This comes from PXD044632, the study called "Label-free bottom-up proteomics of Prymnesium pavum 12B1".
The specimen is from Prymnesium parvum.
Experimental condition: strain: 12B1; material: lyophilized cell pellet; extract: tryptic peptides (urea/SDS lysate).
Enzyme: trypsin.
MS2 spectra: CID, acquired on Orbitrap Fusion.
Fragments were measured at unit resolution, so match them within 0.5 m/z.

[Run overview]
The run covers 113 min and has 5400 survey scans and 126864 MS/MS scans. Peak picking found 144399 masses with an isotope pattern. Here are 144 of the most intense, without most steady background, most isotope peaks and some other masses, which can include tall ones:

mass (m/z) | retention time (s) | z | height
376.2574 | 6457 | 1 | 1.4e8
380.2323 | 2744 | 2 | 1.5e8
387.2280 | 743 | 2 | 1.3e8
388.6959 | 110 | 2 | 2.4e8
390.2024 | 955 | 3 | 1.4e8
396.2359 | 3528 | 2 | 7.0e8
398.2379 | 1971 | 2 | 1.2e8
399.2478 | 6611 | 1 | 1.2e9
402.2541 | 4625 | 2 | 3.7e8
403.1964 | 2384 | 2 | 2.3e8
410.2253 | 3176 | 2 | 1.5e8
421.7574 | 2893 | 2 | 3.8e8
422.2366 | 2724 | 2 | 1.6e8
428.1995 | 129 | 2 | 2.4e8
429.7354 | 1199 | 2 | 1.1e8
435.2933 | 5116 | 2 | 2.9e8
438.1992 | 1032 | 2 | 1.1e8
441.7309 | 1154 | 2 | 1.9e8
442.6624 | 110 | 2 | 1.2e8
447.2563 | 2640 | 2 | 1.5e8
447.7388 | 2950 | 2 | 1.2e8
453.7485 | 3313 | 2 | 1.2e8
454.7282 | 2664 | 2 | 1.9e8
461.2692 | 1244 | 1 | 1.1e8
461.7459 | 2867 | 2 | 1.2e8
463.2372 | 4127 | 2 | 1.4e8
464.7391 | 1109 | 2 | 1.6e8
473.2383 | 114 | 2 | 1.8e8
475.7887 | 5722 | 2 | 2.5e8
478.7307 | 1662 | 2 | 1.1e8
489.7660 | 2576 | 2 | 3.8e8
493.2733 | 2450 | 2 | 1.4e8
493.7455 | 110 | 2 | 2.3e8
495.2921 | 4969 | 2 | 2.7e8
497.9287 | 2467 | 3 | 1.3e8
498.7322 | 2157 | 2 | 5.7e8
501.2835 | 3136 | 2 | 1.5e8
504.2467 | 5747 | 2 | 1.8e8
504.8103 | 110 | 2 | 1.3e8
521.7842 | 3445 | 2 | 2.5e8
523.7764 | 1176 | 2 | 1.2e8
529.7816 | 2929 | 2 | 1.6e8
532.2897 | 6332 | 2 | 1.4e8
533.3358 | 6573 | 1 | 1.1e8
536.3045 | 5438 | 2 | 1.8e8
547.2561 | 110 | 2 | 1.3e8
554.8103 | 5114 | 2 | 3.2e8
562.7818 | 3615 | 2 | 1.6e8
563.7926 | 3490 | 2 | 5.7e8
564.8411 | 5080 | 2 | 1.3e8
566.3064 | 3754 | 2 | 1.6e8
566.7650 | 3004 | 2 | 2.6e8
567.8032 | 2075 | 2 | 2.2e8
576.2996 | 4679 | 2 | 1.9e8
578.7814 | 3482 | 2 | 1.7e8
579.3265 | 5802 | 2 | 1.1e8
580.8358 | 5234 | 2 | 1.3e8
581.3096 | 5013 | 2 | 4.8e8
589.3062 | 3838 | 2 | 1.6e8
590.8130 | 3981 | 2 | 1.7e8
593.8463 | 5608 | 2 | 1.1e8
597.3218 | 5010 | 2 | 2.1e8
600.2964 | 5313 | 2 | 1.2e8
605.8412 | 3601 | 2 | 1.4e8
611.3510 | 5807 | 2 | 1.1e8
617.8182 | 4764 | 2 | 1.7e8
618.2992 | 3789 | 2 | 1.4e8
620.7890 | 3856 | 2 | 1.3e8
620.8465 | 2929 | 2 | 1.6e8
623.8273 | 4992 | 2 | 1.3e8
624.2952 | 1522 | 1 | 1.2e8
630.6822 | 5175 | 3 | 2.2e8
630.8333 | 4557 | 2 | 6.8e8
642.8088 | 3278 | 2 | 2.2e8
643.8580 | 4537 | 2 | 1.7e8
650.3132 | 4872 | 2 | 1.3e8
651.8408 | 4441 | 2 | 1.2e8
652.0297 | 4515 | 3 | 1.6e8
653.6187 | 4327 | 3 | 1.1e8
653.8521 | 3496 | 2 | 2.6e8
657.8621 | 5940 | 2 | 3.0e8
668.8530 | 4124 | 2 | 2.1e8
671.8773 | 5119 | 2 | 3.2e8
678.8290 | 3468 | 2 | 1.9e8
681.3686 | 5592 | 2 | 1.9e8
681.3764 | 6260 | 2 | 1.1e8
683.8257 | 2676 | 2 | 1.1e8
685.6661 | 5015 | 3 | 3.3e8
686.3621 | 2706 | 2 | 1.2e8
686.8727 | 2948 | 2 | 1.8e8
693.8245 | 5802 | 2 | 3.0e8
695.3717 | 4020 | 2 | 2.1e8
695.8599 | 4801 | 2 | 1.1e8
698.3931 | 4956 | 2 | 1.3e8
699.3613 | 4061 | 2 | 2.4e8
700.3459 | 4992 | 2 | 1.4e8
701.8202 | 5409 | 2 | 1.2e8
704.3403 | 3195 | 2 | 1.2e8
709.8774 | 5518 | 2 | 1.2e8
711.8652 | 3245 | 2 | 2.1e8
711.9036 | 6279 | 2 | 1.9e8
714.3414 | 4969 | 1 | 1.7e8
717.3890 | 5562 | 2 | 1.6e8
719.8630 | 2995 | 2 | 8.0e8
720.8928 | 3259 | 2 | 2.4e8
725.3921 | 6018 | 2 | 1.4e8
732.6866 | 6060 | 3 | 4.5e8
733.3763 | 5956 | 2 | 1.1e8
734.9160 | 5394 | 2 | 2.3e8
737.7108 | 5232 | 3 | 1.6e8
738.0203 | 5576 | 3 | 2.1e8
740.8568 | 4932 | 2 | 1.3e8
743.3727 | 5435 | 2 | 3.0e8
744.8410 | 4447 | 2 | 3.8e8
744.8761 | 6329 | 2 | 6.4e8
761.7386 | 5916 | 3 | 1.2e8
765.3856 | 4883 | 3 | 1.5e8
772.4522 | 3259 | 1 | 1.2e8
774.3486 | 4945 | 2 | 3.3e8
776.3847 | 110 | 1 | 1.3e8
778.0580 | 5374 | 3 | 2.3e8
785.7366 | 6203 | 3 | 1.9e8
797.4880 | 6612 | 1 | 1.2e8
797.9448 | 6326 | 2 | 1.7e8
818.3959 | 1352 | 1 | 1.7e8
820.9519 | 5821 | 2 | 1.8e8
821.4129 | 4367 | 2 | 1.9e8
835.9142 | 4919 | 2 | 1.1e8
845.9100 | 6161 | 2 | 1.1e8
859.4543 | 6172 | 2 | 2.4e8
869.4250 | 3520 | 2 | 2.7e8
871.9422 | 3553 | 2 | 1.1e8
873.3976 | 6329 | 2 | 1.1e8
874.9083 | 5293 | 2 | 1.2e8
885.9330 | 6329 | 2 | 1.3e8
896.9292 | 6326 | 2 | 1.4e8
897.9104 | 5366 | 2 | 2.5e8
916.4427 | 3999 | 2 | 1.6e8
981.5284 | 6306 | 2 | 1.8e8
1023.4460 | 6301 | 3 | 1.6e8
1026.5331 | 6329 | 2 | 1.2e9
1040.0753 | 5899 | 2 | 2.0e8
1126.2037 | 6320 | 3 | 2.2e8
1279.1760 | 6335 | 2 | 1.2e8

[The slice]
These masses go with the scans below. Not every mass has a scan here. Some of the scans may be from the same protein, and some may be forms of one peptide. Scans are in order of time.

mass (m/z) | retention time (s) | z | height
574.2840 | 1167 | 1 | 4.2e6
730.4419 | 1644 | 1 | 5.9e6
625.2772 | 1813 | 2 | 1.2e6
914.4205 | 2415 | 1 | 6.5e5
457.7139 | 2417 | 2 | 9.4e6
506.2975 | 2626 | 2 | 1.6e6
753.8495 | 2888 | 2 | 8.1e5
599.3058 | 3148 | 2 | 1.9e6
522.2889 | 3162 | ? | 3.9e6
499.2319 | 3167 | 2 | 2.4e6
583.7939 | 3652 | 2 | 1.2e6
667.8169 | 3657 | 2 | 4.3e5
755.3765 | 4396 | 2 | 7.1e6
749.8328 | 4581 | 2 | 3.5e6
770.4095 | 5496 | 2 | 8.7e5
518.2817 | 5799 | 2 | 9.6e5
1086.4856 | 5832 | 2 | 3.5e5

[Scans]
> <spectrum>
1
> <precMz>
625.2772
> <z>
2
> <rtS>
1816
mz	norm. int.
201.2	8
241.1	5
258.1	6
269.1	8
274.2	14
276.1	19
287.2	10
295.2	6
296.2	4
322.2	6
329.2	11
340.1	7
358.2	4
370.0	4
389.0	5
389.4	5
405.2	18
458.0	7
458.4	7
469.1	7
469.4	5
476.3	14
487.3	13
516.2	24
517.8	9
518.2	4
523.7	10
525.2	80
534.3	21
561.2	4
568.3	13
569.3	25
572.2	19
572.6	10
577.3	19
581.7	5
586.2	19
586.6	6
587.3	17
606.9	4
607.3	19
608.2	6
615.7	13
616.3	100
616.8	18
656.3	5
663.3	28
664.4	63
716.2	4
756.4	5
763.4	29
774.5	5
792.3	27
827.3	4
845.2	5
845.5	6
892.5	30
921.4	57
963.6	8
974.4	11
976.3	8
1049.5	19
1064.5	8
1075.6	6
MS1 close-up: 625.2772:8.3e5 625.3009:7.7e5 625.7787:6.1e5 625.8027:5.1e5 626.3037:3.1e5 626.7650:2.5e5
Rank 1: SLQEEEEETR (prob. 0.99)
Source protein: Uncharacterized protein (AB1Y20_014840, A0AB34JZN0)
Ions assigned:
  276.1 y2
  405.2 y3
  534.3 y4
  663.3 y5
  792.3 y6
  921.4 y7
  1049.5 y8
  525.2 y8²⁺
  581.7 y9²⁺
  201.2 b2
  329.2 b3
  587.3 b5
  716.2 b6
  845.2 b7
  974.4 b8
  258.1 y2-H2O
  569.3 b5-H2O
  827.3 b7-H2O
  516.2 y4-H2O or y8-H2O²⁺
  616.3 precursor-H2O²⁺

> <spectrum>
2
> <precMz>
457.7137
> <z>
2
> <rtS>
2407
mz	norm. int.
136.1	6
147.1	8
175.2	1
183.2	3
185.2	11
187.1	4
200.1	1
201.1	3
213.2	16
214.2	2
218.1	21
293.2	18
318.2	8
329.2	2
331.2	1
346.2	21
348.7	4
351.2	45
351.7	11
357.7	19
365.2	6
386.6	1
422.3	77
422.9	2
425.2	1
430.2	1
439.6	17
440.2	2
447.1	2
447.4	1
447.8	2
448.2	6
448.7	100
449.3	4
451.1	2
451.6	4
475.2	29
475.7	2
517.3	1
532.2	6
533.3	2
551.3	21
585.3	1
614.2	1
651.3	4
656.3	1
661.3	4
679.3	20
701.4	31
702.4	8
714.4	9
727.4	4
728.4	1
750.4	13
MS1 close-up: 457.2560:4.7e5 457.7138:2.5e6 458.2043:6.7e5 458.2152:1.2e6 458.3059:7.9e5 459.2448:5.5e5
Rank 1: EAYEGFAK (prob. 0.99)
Source protein: Formate/nitrite transporter (AB1Y20_003536, A0AB34J533)
Ions assigned:
  147.1 y1
  218.1 y2
  365.2 y3
  422.3 y4
  551.3 y5
  714.4 y6
  357.7 y6²⁺
  348.7 y6-H2O²⁺
  183.2 b2-H2O
  346.2 b3-H2O
  475.2 b4-H2O
  532.2 b5-H2O
  679.3 b6-H2O
  750.4 b7-H2O
  448.7 precursor-H2O²⁺
  136.1 imm Y

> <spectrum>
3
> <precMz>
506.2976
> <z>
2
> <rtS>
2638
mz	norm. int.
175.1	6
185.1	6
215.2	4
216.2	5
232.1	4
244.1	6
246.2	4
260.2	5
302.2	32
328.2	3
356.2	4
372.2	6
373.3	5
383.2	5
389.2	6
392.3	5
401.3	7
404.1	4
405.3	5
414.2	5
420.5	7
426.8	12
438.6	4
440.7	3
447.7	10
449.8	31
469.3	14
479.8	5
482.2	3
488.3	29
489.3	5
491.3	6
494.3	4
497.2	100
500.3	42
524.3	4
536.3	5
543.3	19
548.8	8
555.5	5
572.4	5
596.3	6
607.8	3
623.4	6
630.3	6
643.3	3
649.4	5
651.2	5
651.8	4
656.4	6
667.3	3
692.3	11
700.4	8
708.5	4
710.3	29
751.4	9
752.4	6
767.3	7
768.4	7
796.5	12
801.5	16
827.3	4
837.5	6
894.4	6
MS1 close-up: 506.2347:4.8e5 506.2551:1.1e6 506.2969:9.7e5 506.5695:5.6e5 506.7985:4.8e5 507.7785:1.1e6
Rank 1: LPTGAQAVVR (prob. 0.99)
Source protein: SnoaL-like domain-containing protein (AB1Y20_008297, A0AB34ITS8)
Ions assigned:
  175.1 y1
  572.4 y5
  643.3 y6
  700.4 y7
  801.5 y8
  449.8 y9²⁺
  837.5 b9
  356.2 y3-NH3
  710.3 a8
  497.2 precursor-H2O²⁺

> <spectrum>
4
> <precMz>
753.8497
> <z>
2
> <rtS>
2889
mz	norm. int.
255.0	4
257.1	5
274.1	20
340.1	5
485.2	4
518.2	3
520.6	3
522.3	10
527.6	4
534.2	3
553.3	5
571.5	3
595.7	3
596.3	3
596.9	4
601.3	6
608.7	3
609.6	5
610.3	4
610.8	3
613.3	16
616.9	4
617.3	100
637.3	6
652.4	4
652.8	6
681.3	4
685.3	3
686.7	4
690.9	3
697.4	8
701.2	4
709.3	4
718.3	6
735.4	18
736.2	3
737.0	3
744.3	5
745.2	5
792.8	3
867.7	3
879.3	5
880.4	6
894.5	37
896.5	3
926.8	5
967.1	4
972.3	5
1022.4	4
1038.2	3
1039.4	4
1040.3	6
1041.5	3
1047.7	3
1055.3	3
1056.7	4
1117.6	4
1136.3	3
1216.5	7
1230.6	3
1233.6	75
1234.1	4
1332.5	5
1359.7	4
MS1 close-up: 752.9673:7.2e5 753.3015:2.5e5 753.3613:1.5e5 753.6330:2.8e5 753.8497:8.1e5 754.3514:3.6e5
Rank 1: IC(+57.02)PNQPTFTGSER (prob. 0.99)
Source protein: Uncharacterized protein (AB1Y20_014840, A0AB34JZN0)
Ions assigned:
  894.5 y8
  1022.4 y9
  1233.6 y11
  617.3 y11²⁺
  697.4 y12²⁺
  274.1 b2
  485.2 b4
  613.3 b5
  1332.5 b12
  1216.5 y11-NH3
  596.3 b5-NH3

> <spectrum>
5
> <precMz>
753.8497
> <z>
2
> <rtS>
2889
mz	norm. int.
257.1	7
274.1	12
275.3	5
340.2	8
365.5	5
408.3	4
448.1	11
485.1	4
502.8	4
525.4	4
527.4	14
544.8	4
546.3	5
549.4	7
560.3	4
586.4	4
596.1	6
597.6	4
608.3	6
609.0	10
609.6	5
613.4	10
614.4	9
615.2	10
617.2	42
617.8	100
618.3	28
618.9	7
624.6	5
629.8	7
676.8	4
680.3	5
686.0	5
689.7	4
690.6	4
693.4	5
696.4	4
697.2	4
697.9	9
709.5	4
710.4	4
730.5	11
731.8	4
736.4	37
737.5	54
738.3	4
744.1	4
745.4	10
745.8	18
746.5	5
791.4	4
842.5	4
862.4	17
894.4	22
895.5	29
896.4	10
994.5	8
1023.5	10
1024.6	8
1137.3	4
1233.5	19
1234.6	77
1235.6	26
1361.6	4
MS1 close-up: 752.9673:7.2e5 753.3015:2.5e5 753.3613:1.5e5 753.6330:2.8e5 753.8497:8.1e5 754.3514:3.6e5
The same precursor as scan 4 and at about the same time. The peaks in common include scan 4's b2, b4, b5, y8, y11, y11²⁺ and y12²⁺.
Rank 1: IC(+57.02)PNQPTFTGSER (prob. 0.99)
Source protein: Uncharacterized protein (AB1Y20_014840, A0AB34JZN0)
Ions assigned:
  448.1 y4
  549.4 y5
  696.4 y6
  894.4 y8
  1233.5 y11
  617.2 y11²⁺
  697.2 y12²⁺
  274.1 b2
  485.1 b4
  613.4 b5
  257.1 b2-NH3
  596.1 b5-NH3
  693.4 b6-NH3
  745.8 precursor-NH3²⁺

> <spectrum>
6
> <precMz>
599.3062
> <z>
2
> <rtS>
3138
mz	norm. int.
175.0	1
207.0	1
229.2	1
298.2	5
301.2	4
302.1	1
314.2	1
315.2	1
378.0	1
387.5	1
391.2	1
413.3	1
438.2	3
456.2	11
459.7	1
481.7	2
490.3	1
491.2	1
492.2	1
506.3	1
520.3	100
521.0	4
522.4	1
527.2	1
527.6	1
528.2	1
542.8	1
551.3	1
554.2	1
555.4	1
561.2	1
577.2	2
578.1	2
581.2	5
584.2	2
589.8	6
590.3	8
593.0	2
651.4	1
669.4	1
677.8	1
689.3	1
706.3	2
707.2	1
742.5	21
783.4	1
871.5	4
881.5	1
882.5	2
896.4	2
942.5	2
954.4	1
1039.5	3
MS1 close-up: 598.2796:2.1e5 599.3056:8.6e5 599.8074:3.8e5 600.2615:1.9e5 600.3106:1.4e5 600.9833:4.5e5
Rank 1: SAPAEPEEVLR (prob. 0.99)
Source protein: SnoaL-like domain-containing protein (AB1Y20_008297, A0AB34ITS8)
Ions assigned:
  742.5 y6
  871.5 y7
  1039.5 y9
  520.3 y9²⁺
  456.2 b5
  438.2 b5-H2O
  882.5 a9
  590.3 precursor-H2O²⁺

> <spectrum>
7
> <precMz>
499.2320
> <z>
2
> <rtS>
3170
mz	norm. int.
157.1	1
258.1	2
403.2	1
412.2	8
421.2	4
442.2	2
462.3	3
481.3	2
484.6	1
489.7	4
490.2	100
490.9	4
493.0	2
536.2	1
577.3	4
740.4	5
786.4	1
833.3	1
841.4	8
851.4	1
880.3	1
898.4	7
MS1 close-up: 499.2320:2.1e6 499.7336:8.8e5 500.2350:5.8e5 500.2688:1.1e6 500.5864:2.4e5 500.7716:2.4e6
Rank 1: VGTYDWEK (prob. 0.99)
Source protein: PSI domain-containing protein (AB1Y20_002843, A0AB34JA34)
Ions assigned:
  462.3 y3
  577.3 y4
  740.4 y5
  841.4 y6
  898.4 y7
  157.1 b2
  421.2 b4
  536.2 b5
  851.4 b7
  412.2 y6-H2O²⁺
  490.2 precursor-H2O²⁺

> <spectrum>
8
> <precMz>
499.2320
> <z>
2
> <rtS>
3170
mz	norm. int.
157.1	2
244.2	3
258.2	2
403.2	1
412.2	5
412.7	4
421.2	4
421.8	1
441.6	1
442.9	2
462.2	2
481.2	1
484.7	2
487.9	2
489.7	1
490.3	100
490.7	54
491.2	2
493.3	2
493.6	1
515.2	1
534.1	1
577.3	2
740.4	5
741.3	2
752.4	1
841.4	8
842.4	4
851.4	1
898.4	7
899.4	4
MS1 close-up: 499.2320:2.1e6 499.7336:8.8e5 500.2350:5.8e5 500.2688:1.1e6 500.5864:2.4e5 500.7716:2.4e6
Same precursor as scan 7 and at about the same time. Shared peaks include that scan's b7, y3, y4, y5, y6 and y7.
Rank 1: VGTYDWEK (prob. 0.99)
Source protein: PSI domain-containing protein (AB1Y20_002843, A0AB34JA34)
Ions assigned:
  462.2 y3
  577.3 y4
  740.4 y5
  841.4 y6
  898.4 y7
  851.4 b7
  412.2 y6-H2O²⁺
  403.2 b4-H2O
  490.3 precursor-H2O²⁺
  741.3 y5 iso1
  842.4 y6 iso1
  899.4 y7 iso1

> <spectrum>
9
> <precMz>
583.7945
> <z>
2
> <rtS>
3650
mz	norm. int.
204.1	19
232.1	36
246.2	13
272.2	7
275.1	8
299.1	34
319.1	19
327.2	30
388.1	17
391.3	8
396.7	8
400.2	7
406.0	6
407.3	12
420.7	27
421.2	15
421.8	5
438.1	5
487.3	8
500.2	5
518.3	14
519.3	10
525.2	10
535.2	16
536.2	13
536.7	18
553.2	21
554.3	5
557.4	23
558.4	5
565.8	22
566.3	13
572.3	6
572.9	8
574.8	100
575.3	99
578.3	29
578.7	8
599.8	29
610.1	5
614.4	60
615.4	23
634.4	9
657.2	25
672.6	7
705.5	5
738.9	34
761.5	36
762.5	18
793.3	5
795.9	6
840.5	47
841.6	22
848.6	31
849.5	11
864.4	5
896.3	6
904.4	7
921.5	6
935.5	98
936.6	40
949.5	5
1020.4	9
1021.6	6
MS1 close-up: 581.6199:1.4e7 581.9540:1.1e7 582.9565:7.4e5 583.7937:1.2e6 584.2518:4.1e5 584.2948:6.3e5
Rank 1: C(+57.02)ASSFGPTLVK (prob. 0.99)
Source protein: Formate/nitrite transporter (AB1Y20_003536, A0AB34J533)
Ions assigned:
  246.2 y2
  557.4 y5
  614.4 y6
  761.5 y7
  848.6 y8
  935.5 y9
  232.1 b2
  319.1 b3
  406.0 b4
  553.2 b5
  610.1 b6
  921.5 b9
  1020.4 b10
  388.1 b4-H2O
  535.2 b5-H2O
  904.4 b9-NH3
  204.1 a2
  574.8 precursor-H2O²⁺
  554.3 b5 iso1
  558.4 y5 iso1
  615.4 y6 iso1
  762.5 y7 iso1
  849.5 y8 iso1
  936.6 y9 iso1
  1021.6 b10 iso1

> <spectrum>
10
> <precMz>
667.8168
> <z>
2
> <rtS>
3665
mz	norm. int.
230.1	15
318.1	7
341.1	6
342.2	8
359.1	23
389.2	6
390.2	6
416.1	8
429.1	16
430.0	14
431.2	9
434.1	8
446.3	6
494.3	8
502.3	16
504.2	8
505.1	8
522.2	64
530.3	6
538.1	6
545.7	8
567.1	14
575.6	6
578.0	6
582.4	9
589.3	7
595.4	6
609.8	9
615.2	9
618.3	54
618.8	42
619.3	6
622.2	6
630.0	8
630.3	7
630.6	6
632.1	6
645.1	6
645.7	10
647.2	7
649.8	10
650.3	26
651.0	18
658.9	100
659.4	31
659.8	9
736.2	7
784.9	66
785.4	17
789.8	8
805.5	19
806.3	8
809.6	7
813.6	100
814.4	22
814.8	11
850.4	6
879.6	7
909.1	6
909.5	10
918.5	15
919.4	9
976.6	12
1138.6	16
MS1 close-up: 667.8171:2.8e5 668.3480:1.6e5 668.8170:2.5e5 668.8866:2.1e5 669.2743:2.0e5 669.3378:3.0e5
Rank 1: DNEYPTLNGGVR (prob. 0.99)
Source protein: Glycosyl hydrolase family 32 N-terminal domain-containing protein (AB1Y20_003231, A0AB34JBF9)
Ions assigned:
  502.3 y5
  813.6 y8
  976.6 y9
  230.1 b2
  359.1 b3
  522.2 b4
  341.1 b3-H2O
  342.2 b3-NH3
  504.2 b4-H2O
  505.1 b4-NH3
  494.3 a4
  658.9 precursor-H2O²⁺
  814.4 y8 iso1

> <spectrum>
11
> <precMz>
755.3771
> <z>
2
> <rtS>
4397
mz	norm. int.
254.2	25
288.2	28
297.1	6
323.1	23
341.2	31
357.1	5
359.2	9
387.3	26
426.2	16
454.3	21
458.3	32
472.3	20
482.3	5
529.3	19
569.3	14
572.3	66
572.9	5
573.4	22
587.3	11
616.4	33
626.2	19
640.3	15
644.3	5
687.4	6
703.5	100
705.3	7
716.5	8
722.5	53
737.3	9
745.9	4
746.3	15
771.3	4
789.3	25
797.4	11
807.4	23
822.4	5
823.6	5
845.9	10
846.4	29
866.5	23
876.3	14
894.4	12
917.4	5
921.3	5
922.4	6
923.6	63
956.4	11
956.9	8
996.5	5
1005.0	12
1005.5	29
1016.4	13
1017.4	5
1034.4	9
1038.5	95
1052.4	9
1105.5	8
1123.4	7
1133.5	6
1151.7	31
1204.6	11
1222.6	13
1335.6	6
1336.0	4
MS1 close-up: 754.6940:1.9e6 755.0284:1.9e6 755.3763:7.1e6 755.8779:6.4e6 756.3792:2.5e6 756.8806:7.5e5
Rank 1: ETQIDGYSSAAVLR (prob. 0.99)
Source protein: PSI domain-containing protein (AB1Y20_002843, A0AB34JA34)
Ions assigned:
  288.2 y2
  387.3 y3
  458.3 y4
  529.3 y5
  616.4 y6
  703.5 y7
  866.5 y8
  923.6 y9
  1038.5 y10
  1151.7 y11
  640.3 y12²⁺
  359.2 b3
  472.3 b4
  587.3 b5
  644.3 b6
  807.4 b7
  894.4 b8
  1052.4 b10
  1123.4 b11
  1222.6 b12
  1335.6 b13
  1133.5 y11-H2O
  341.2 b3-H2O
  454.3 b4-H2O
  569.3 b5-H2O
  626.2 b6-H2O
  789.3 b7-H2O
  876.3 b8-H2O
  1034.4 b10-H2O
  1105.5 b11-H2O
  1204.6 b12-H2O
  746.3 precursor-H2O²⁺

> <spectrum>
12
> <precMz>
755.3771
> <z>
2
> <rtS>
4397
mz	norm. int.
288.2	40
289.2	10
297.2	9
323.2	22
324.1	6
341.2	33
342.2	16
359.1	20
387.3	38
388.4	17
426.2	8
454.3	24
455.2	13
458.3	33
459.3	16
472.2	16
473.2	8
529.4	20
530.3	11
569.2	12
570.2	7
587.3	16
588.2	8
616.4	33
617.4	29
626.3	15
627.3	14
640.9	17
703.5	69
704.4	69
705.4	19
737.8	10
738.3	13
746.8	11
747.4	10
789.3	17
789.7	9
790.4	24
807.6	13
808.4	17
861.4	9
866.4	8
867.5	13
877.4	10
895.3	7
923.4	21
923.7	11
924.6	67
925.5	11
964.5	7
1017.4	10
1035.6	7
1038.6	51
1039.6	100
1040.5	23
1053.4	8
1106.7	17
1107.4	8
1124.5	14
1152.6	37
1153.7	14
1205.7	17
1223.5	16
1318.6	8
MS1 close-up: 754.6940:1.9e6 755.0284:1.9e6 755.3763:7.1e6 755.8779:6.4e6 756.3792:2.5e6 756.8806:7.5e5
Same precursor as scan 11 and at about the same time. The peaks in common include that scan's y3, y4, y5, y6, y7, y8, y9 and y10.
Rank 1: ETQIDGYSSAAVLR (prob. 0.99)
Source protein: PSI domain-containing protein (AB1Y20_002843, A0AB34JA34)
Ions assigned:
  288.2 y2
  387.3 y3
  458.3 y4
  529.4 y5
  616.4 y6
  703.5 y7
  866.4 y8
  923.4 y9
  1038.6 y10
  359.1 b3
  472.2 b4
  587.3 b5
  341.2 b3-H2O
  454.3 b4-H2O
  569.2 b5-H2O
  626.3 b6-H2O
  789.3 b7-H2O
  790.4 b7-NH3
  877.4 b8-NH3
  964.5 b9-NH3
  1035.6 b10-NH3
  1318.6 b13-NH3
  588.2 b5 iso1

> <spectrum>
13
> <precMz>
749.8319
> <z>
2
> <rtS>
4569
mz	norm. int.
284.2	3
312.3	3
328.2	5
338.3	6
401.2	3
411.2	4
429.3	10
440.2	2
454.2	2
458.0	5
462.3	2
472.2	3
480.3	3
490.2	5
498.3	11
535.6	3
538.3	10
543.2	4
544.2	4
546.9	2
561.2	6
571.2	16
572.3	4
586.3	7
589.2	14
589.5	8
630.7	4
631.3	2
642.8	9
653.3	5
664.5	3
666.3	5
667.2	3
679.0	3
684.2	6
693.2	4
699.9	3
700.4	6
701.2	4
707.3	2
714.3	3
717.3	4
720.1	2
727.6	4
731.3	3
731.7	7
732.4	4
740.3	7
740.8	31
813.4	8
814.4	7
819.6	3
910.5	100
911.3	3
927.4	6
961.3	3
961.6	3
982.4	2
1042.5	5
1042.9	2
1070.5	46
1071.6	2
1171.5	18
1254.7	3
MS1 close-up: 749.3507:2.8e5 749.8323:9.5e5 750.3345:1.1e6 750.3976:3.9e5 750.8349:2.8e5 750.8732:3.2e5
Rank 1: VDLTC(+57.02)PC(+57.02)DSIYR (prob. 0.99)
Source protein: PSI domain-containing protein (AB1Y20_002843, A0AB34JA34)
Ions assigned:
  338.3 y2
  538.3 y4
  653.3 y5
  813.4 y6
  910.5 y7
  1070.5 y8
  1171.5 y9
  586.3 y9²⁺
  642.8 y10²⁺
  700.4 y11²⁺
  328.2 b3
  429.3 b4
  589.2 b5
  411.2 b4-H2O
  571.2 b5-H2O
  740.8 precursor-H2O²⁺
  911.3 y7 iso1
  1071.6 y8 iso1

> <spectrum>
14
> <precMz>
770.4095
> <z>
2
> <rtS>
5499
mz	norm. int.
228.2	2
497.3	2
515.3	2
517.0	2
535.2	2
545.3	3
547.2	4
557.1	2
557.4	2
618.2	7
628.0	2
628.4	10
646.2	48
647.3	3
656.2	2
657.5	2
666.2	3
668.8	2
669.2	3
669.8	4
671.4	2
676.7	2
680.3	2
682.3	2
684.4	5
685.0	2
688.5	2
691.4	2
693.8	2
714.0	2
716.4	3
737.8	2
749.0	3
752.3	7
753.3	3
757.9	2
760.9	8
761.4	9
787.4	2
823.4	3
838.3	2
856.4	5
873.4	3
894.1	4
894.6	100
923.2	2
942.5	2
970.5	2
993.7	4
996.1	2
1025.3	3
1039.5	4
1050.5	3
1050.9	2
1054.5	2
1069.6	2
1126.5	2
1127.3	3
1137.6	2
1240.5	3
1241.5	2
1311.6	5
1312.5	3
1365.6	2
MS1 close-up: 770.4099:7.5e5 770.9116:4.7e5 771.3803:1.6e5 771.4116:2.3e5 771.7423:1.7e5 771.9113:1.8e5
Rank 1: AMEASGVPLPAELVR (prob. 0.99)
Source protein: Uncharacterized protein (AB1Y20_014840, A0AB34JZN0)
Ions assigned:
  684.4 y6
  894.6 y8
  993.7 y9
  497.3 y9²⁺
  547.2 b6
  646.2 b7
  856.4 b9
  1365.6 b14
  628.4 b7-H2O
  838.3 b9-H2O
  618.2 a7
  761.4 precursor-H2O²⁺
  647.3 b7 iso1

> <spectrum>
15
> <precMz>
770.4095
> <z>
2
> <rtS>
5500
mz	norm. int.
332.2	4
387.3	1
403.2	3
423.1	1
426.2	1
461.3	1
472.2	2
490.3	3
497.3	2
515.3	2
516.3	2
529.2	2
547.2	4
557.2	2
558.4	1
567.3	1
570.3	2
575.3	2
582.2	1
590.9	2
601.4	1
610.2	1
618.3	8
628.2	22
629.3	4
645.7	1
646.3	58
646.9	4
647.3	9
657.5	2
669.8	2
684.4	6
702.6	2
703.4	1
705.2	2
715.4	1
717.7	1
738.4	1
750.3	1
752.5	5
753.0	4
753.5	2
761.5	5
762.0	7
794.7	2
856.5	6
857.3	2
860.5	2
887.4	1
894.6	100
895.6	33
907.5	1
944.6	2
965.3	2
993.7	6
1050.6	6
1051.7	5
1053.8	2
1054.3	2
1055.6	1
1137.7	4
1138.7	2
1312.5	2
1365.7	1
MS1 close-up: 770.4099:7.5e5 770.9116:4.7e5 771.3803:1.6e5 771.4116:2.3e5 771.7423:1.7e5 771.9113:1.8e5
The same precursor as scan 14 and at about the same time. The peaks in common include that scan's b6, b7, b9, y6, y8, y9 and y9²⁺.
Rank 1: AMEASGVPLPAELVR (prob. 0.99)
Source protein: Uncharacterized protein (AB1Y20_014840, A0AB34JZN0)
Ions assigned:
  684.4 y6
  894.6 y8
  993.7 y9
  497.3 y9²⁺
  1050.6 y10
  1137.7 y11
  332.2 b3
  403.2 b4
  490.3 b5
  547.2 b6
  646.3 b7
  856.5 b9
  529.2 b6-H2O
  628.2 b7-H2O
  618.3 a7
  761.5 precursor-H2O²⁺
  895.6 y8 iso1
  1051.7 y10 iso1
  1138.7 y11 iso1

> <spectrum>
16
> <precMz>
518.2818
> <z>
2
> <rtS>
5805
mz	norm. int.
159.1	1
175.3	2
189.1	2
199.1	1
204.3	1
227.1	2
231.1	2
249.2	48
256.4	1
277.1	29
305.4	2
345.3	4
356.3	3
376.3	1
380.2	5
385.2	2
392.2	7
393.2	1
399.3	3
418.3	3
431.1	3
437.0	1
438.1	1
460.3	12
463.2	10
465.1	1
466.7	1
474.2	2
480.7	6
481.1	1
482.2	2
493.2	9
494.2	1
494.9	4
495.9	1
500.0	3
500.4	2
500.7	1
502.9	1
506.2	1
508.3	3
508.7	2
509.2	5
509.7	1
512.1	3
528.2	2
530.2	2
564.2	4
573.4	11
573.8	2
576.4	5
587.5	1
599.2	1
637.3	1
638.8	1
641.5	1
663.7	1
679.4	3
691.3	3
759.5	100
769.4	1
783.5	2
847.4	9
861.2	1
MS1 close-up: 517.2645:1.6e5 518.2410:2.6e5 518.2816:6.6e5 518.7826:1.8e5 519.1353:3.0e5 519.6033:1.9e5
Rank 1: YIWLDGIR (prob. 0.99)
Source protein: SnoaL-like domain-containing protein (AB1Y20_008297, A0AB34ITS8)
Ions assigned:
  175.3 y1
  345.3 y3
  460.3 y4
  573.4 y5
  759.5 y6
  380.2 y6²⁺
  277.1 b2
  463.2 b3
  576.4 b4
  691.3 b5
  249.2 a2

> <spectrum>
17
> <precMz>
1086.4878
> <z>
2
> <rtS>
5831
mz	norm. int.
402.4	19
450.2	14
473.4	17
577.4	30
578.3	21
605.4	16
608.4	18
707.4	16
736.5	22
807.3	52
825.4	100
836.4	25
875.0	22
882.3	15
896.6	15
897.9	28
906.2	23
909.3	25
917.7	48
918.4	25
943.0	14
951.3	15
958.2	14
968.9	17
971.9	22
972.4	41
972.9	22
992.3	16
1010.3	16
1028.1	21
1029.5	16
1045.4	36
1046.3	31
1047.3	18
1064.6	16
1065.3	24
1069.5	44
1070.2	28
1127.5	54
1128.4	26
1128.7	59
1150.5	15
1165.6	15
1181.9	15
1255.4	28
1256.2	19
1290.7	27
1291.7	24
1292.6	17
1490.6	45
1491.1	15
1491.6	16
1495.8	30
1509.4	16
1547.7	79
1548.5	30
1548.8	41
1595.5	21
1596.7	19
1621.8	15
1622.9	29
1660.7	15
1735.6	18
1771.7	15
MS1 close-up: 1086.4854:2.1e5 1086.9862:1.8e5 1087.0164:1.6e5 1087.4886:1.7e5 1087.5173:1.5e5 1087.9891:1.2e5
Rank 1: TC(+57.02)EC(+57.02)PSFYPLPAATPGFEK (prob. 0.90)
Source protein: Glycosyl hydrolase family 32 N-terminal domain-containing protein (AB1Y20_003231, A0AB34JBF9)
Ions assigned:
  577.4 y5
  917.7 y9
  1127.5 y11
  1290.7 y12
  1621.8 y15
  882.3 b7
  1045.4 b8
  1255.4 b10
  1595.5 b14
  707.4 a6
  1128.4 y11 iso1
  1256.2 b10 iso1
  1291.7 y12 iso1
  1596.7 b14 iso1

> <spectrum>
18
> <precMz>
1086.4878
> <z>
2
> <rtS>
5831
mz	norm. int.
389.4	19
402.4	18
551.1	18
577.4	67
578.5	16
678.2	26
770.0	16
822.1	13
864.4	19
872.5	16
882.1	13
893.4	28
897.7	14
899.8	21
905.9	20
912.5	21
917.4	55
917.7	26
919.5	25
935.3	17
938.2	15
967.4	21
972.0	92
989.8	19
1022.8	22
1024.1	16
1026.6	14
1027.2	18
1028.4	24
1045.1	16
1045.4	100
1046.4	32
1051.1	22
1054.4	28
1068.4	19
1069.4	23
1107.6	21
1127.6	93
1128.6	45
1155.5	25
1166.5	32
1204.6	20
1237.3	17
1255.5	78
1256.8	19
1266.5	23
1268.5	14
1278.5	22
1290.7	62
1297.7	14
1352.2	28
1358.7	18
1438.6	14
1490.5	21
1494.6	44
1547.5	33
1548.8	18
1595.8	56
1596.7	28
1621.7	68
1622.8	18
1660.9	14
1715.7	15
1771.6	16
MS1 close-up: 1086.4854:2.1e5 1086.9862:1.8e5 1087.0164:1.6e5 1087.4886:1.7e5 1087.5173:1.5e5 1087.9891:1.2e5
Same precursor as scan 17 and at about the same time. The peaks in common include scan 17's b8, b10, b14, y5, y9, y11, y12 and y15.
Rank 1: TC(+57.02)EC(+57.02)PSFYPLPAATPGFEK (prob. 0.90)
Source protein: Glycosyl hydrolase family 32 N-terminal domain-containing protein (AB1Y20_003231, A0AB34JBF9)
Ions assigned:
  577.4 y5
  678.2 y6
  917.4 y9
  1127.6 y11
  1290.7 y12
  1621.7 y15
  551.1 b4
  882.1 b7
  1045.4 b8
  1255.5 b10
  1494.6 b13
  1595.8 b14
  864.4 b7-H2O
  1237.3 b10-H2O
  1027.2 b8-H2O or y18-H2O²⁺
  578.5 y5 iso1
  1046.4 b8 iso1
  1128.6 y11 iso1
  1596.7 b14 iso1
  1622.8 y15 iso1

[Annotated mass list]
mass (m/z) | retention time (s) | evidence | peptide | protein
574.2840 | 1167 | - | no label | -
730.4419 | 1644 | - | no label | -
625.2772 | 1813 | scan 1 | SLQEEEEETR | Uncharacterized protein (A0AB34JZN0)
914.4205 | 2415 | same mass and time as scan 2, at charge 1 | EAYEGFAK | Formate/nitrite transporter (A0AB34J533)
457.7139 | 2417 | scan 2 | EAYEGFAK | Formate/nitrite transporter (A0AB34J533)
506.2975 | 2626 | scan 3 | LPTGAQAVVR | SnoaL-like domain-containing protein (A0AB34ITS8)
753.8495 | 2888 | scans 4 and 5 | IC(+57.02)PNQPTFTGSER | Uncharacterized protein (A0AB34JZN0)
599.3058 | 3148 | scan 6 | SAPAEPEEVLR | SnoaL-like domain-containing protein (A0AB34ITS8)
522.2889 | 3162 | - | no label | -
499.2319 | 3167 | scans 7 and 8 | VGTYDWEK | PSI domain-containing protein (A0AB34JA34)
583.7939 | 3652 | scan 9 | C(+57.02)ASSFGPTLVK | Formate/nitrite transporter (A0AB34J533)
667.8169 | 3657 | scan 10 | DNEYPTLNGGVR | Glycosyl hydrolase family 32 N-terminal domain-containing protein (A0AB34JBF9)
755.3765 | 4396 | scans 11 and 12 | ETQIDGYSSAAVLR | PSI domain-containing protein (A0AB34JA34)
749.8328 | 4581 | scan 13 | VDLTC(+57.02)PC(+57.02)DSIYR | PSI domain-containing protein (A0AB34JA34)
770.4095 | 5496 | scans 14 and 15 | AMEASGVPLPAELVR | Uncharacterized protein (A0AB34JZN0)
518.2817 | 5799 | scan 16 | YIWLDGIR | SnoaL-like domain-containing protein (A0AB34ITS8)
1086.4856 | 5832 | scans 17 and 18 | TC(+57.02)EC(+57.02)PSFYPLPAATPGFEK | Glycosyl hydrolase family 32 N-terminal domain-containing protein (A0AB34JBF9)

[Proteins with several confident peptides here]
- Scans 1, 4, 5, 14 and 15: 3 peptides of Uncharacterized protein (AB1Y20_014840, A0AB34JZN0). These scans cover residues 6-15, 107-119 and 265-279 of its 318 residues.
- Scans 2 and 9: 2 peptides of Formate/nitrite transporter (AB1Y20_003536, A0AB34J533). These scans cover residues 61-68 and 205-215 of its 375 residues.
- Scans 3, 6 and 16: 3 peptides of SnoaL-like domain-containing protein (AB1Y20_008297, A0AB34ITS8). These scans cover residues 190-197, 414-423 and 429-439 of its 553 residues.
- Scans 7, 8, 11, 12 and 13: 3 peptides of PSI domain-containing protein (AB1Y20_002843, A0AB34JA34). These scans cover residues 1938-1945, 2034-2047 and 2053-2064 of its 2154 residues.
- Scans 10, 17 and 18: 2 peptides of Glycosyl hydrolase family 32 N-terminal domain-containing protein (AB1Y20_003231, A0AB34JBF9). These scans cover residues 262-280 and 346-357 of its 666 residues.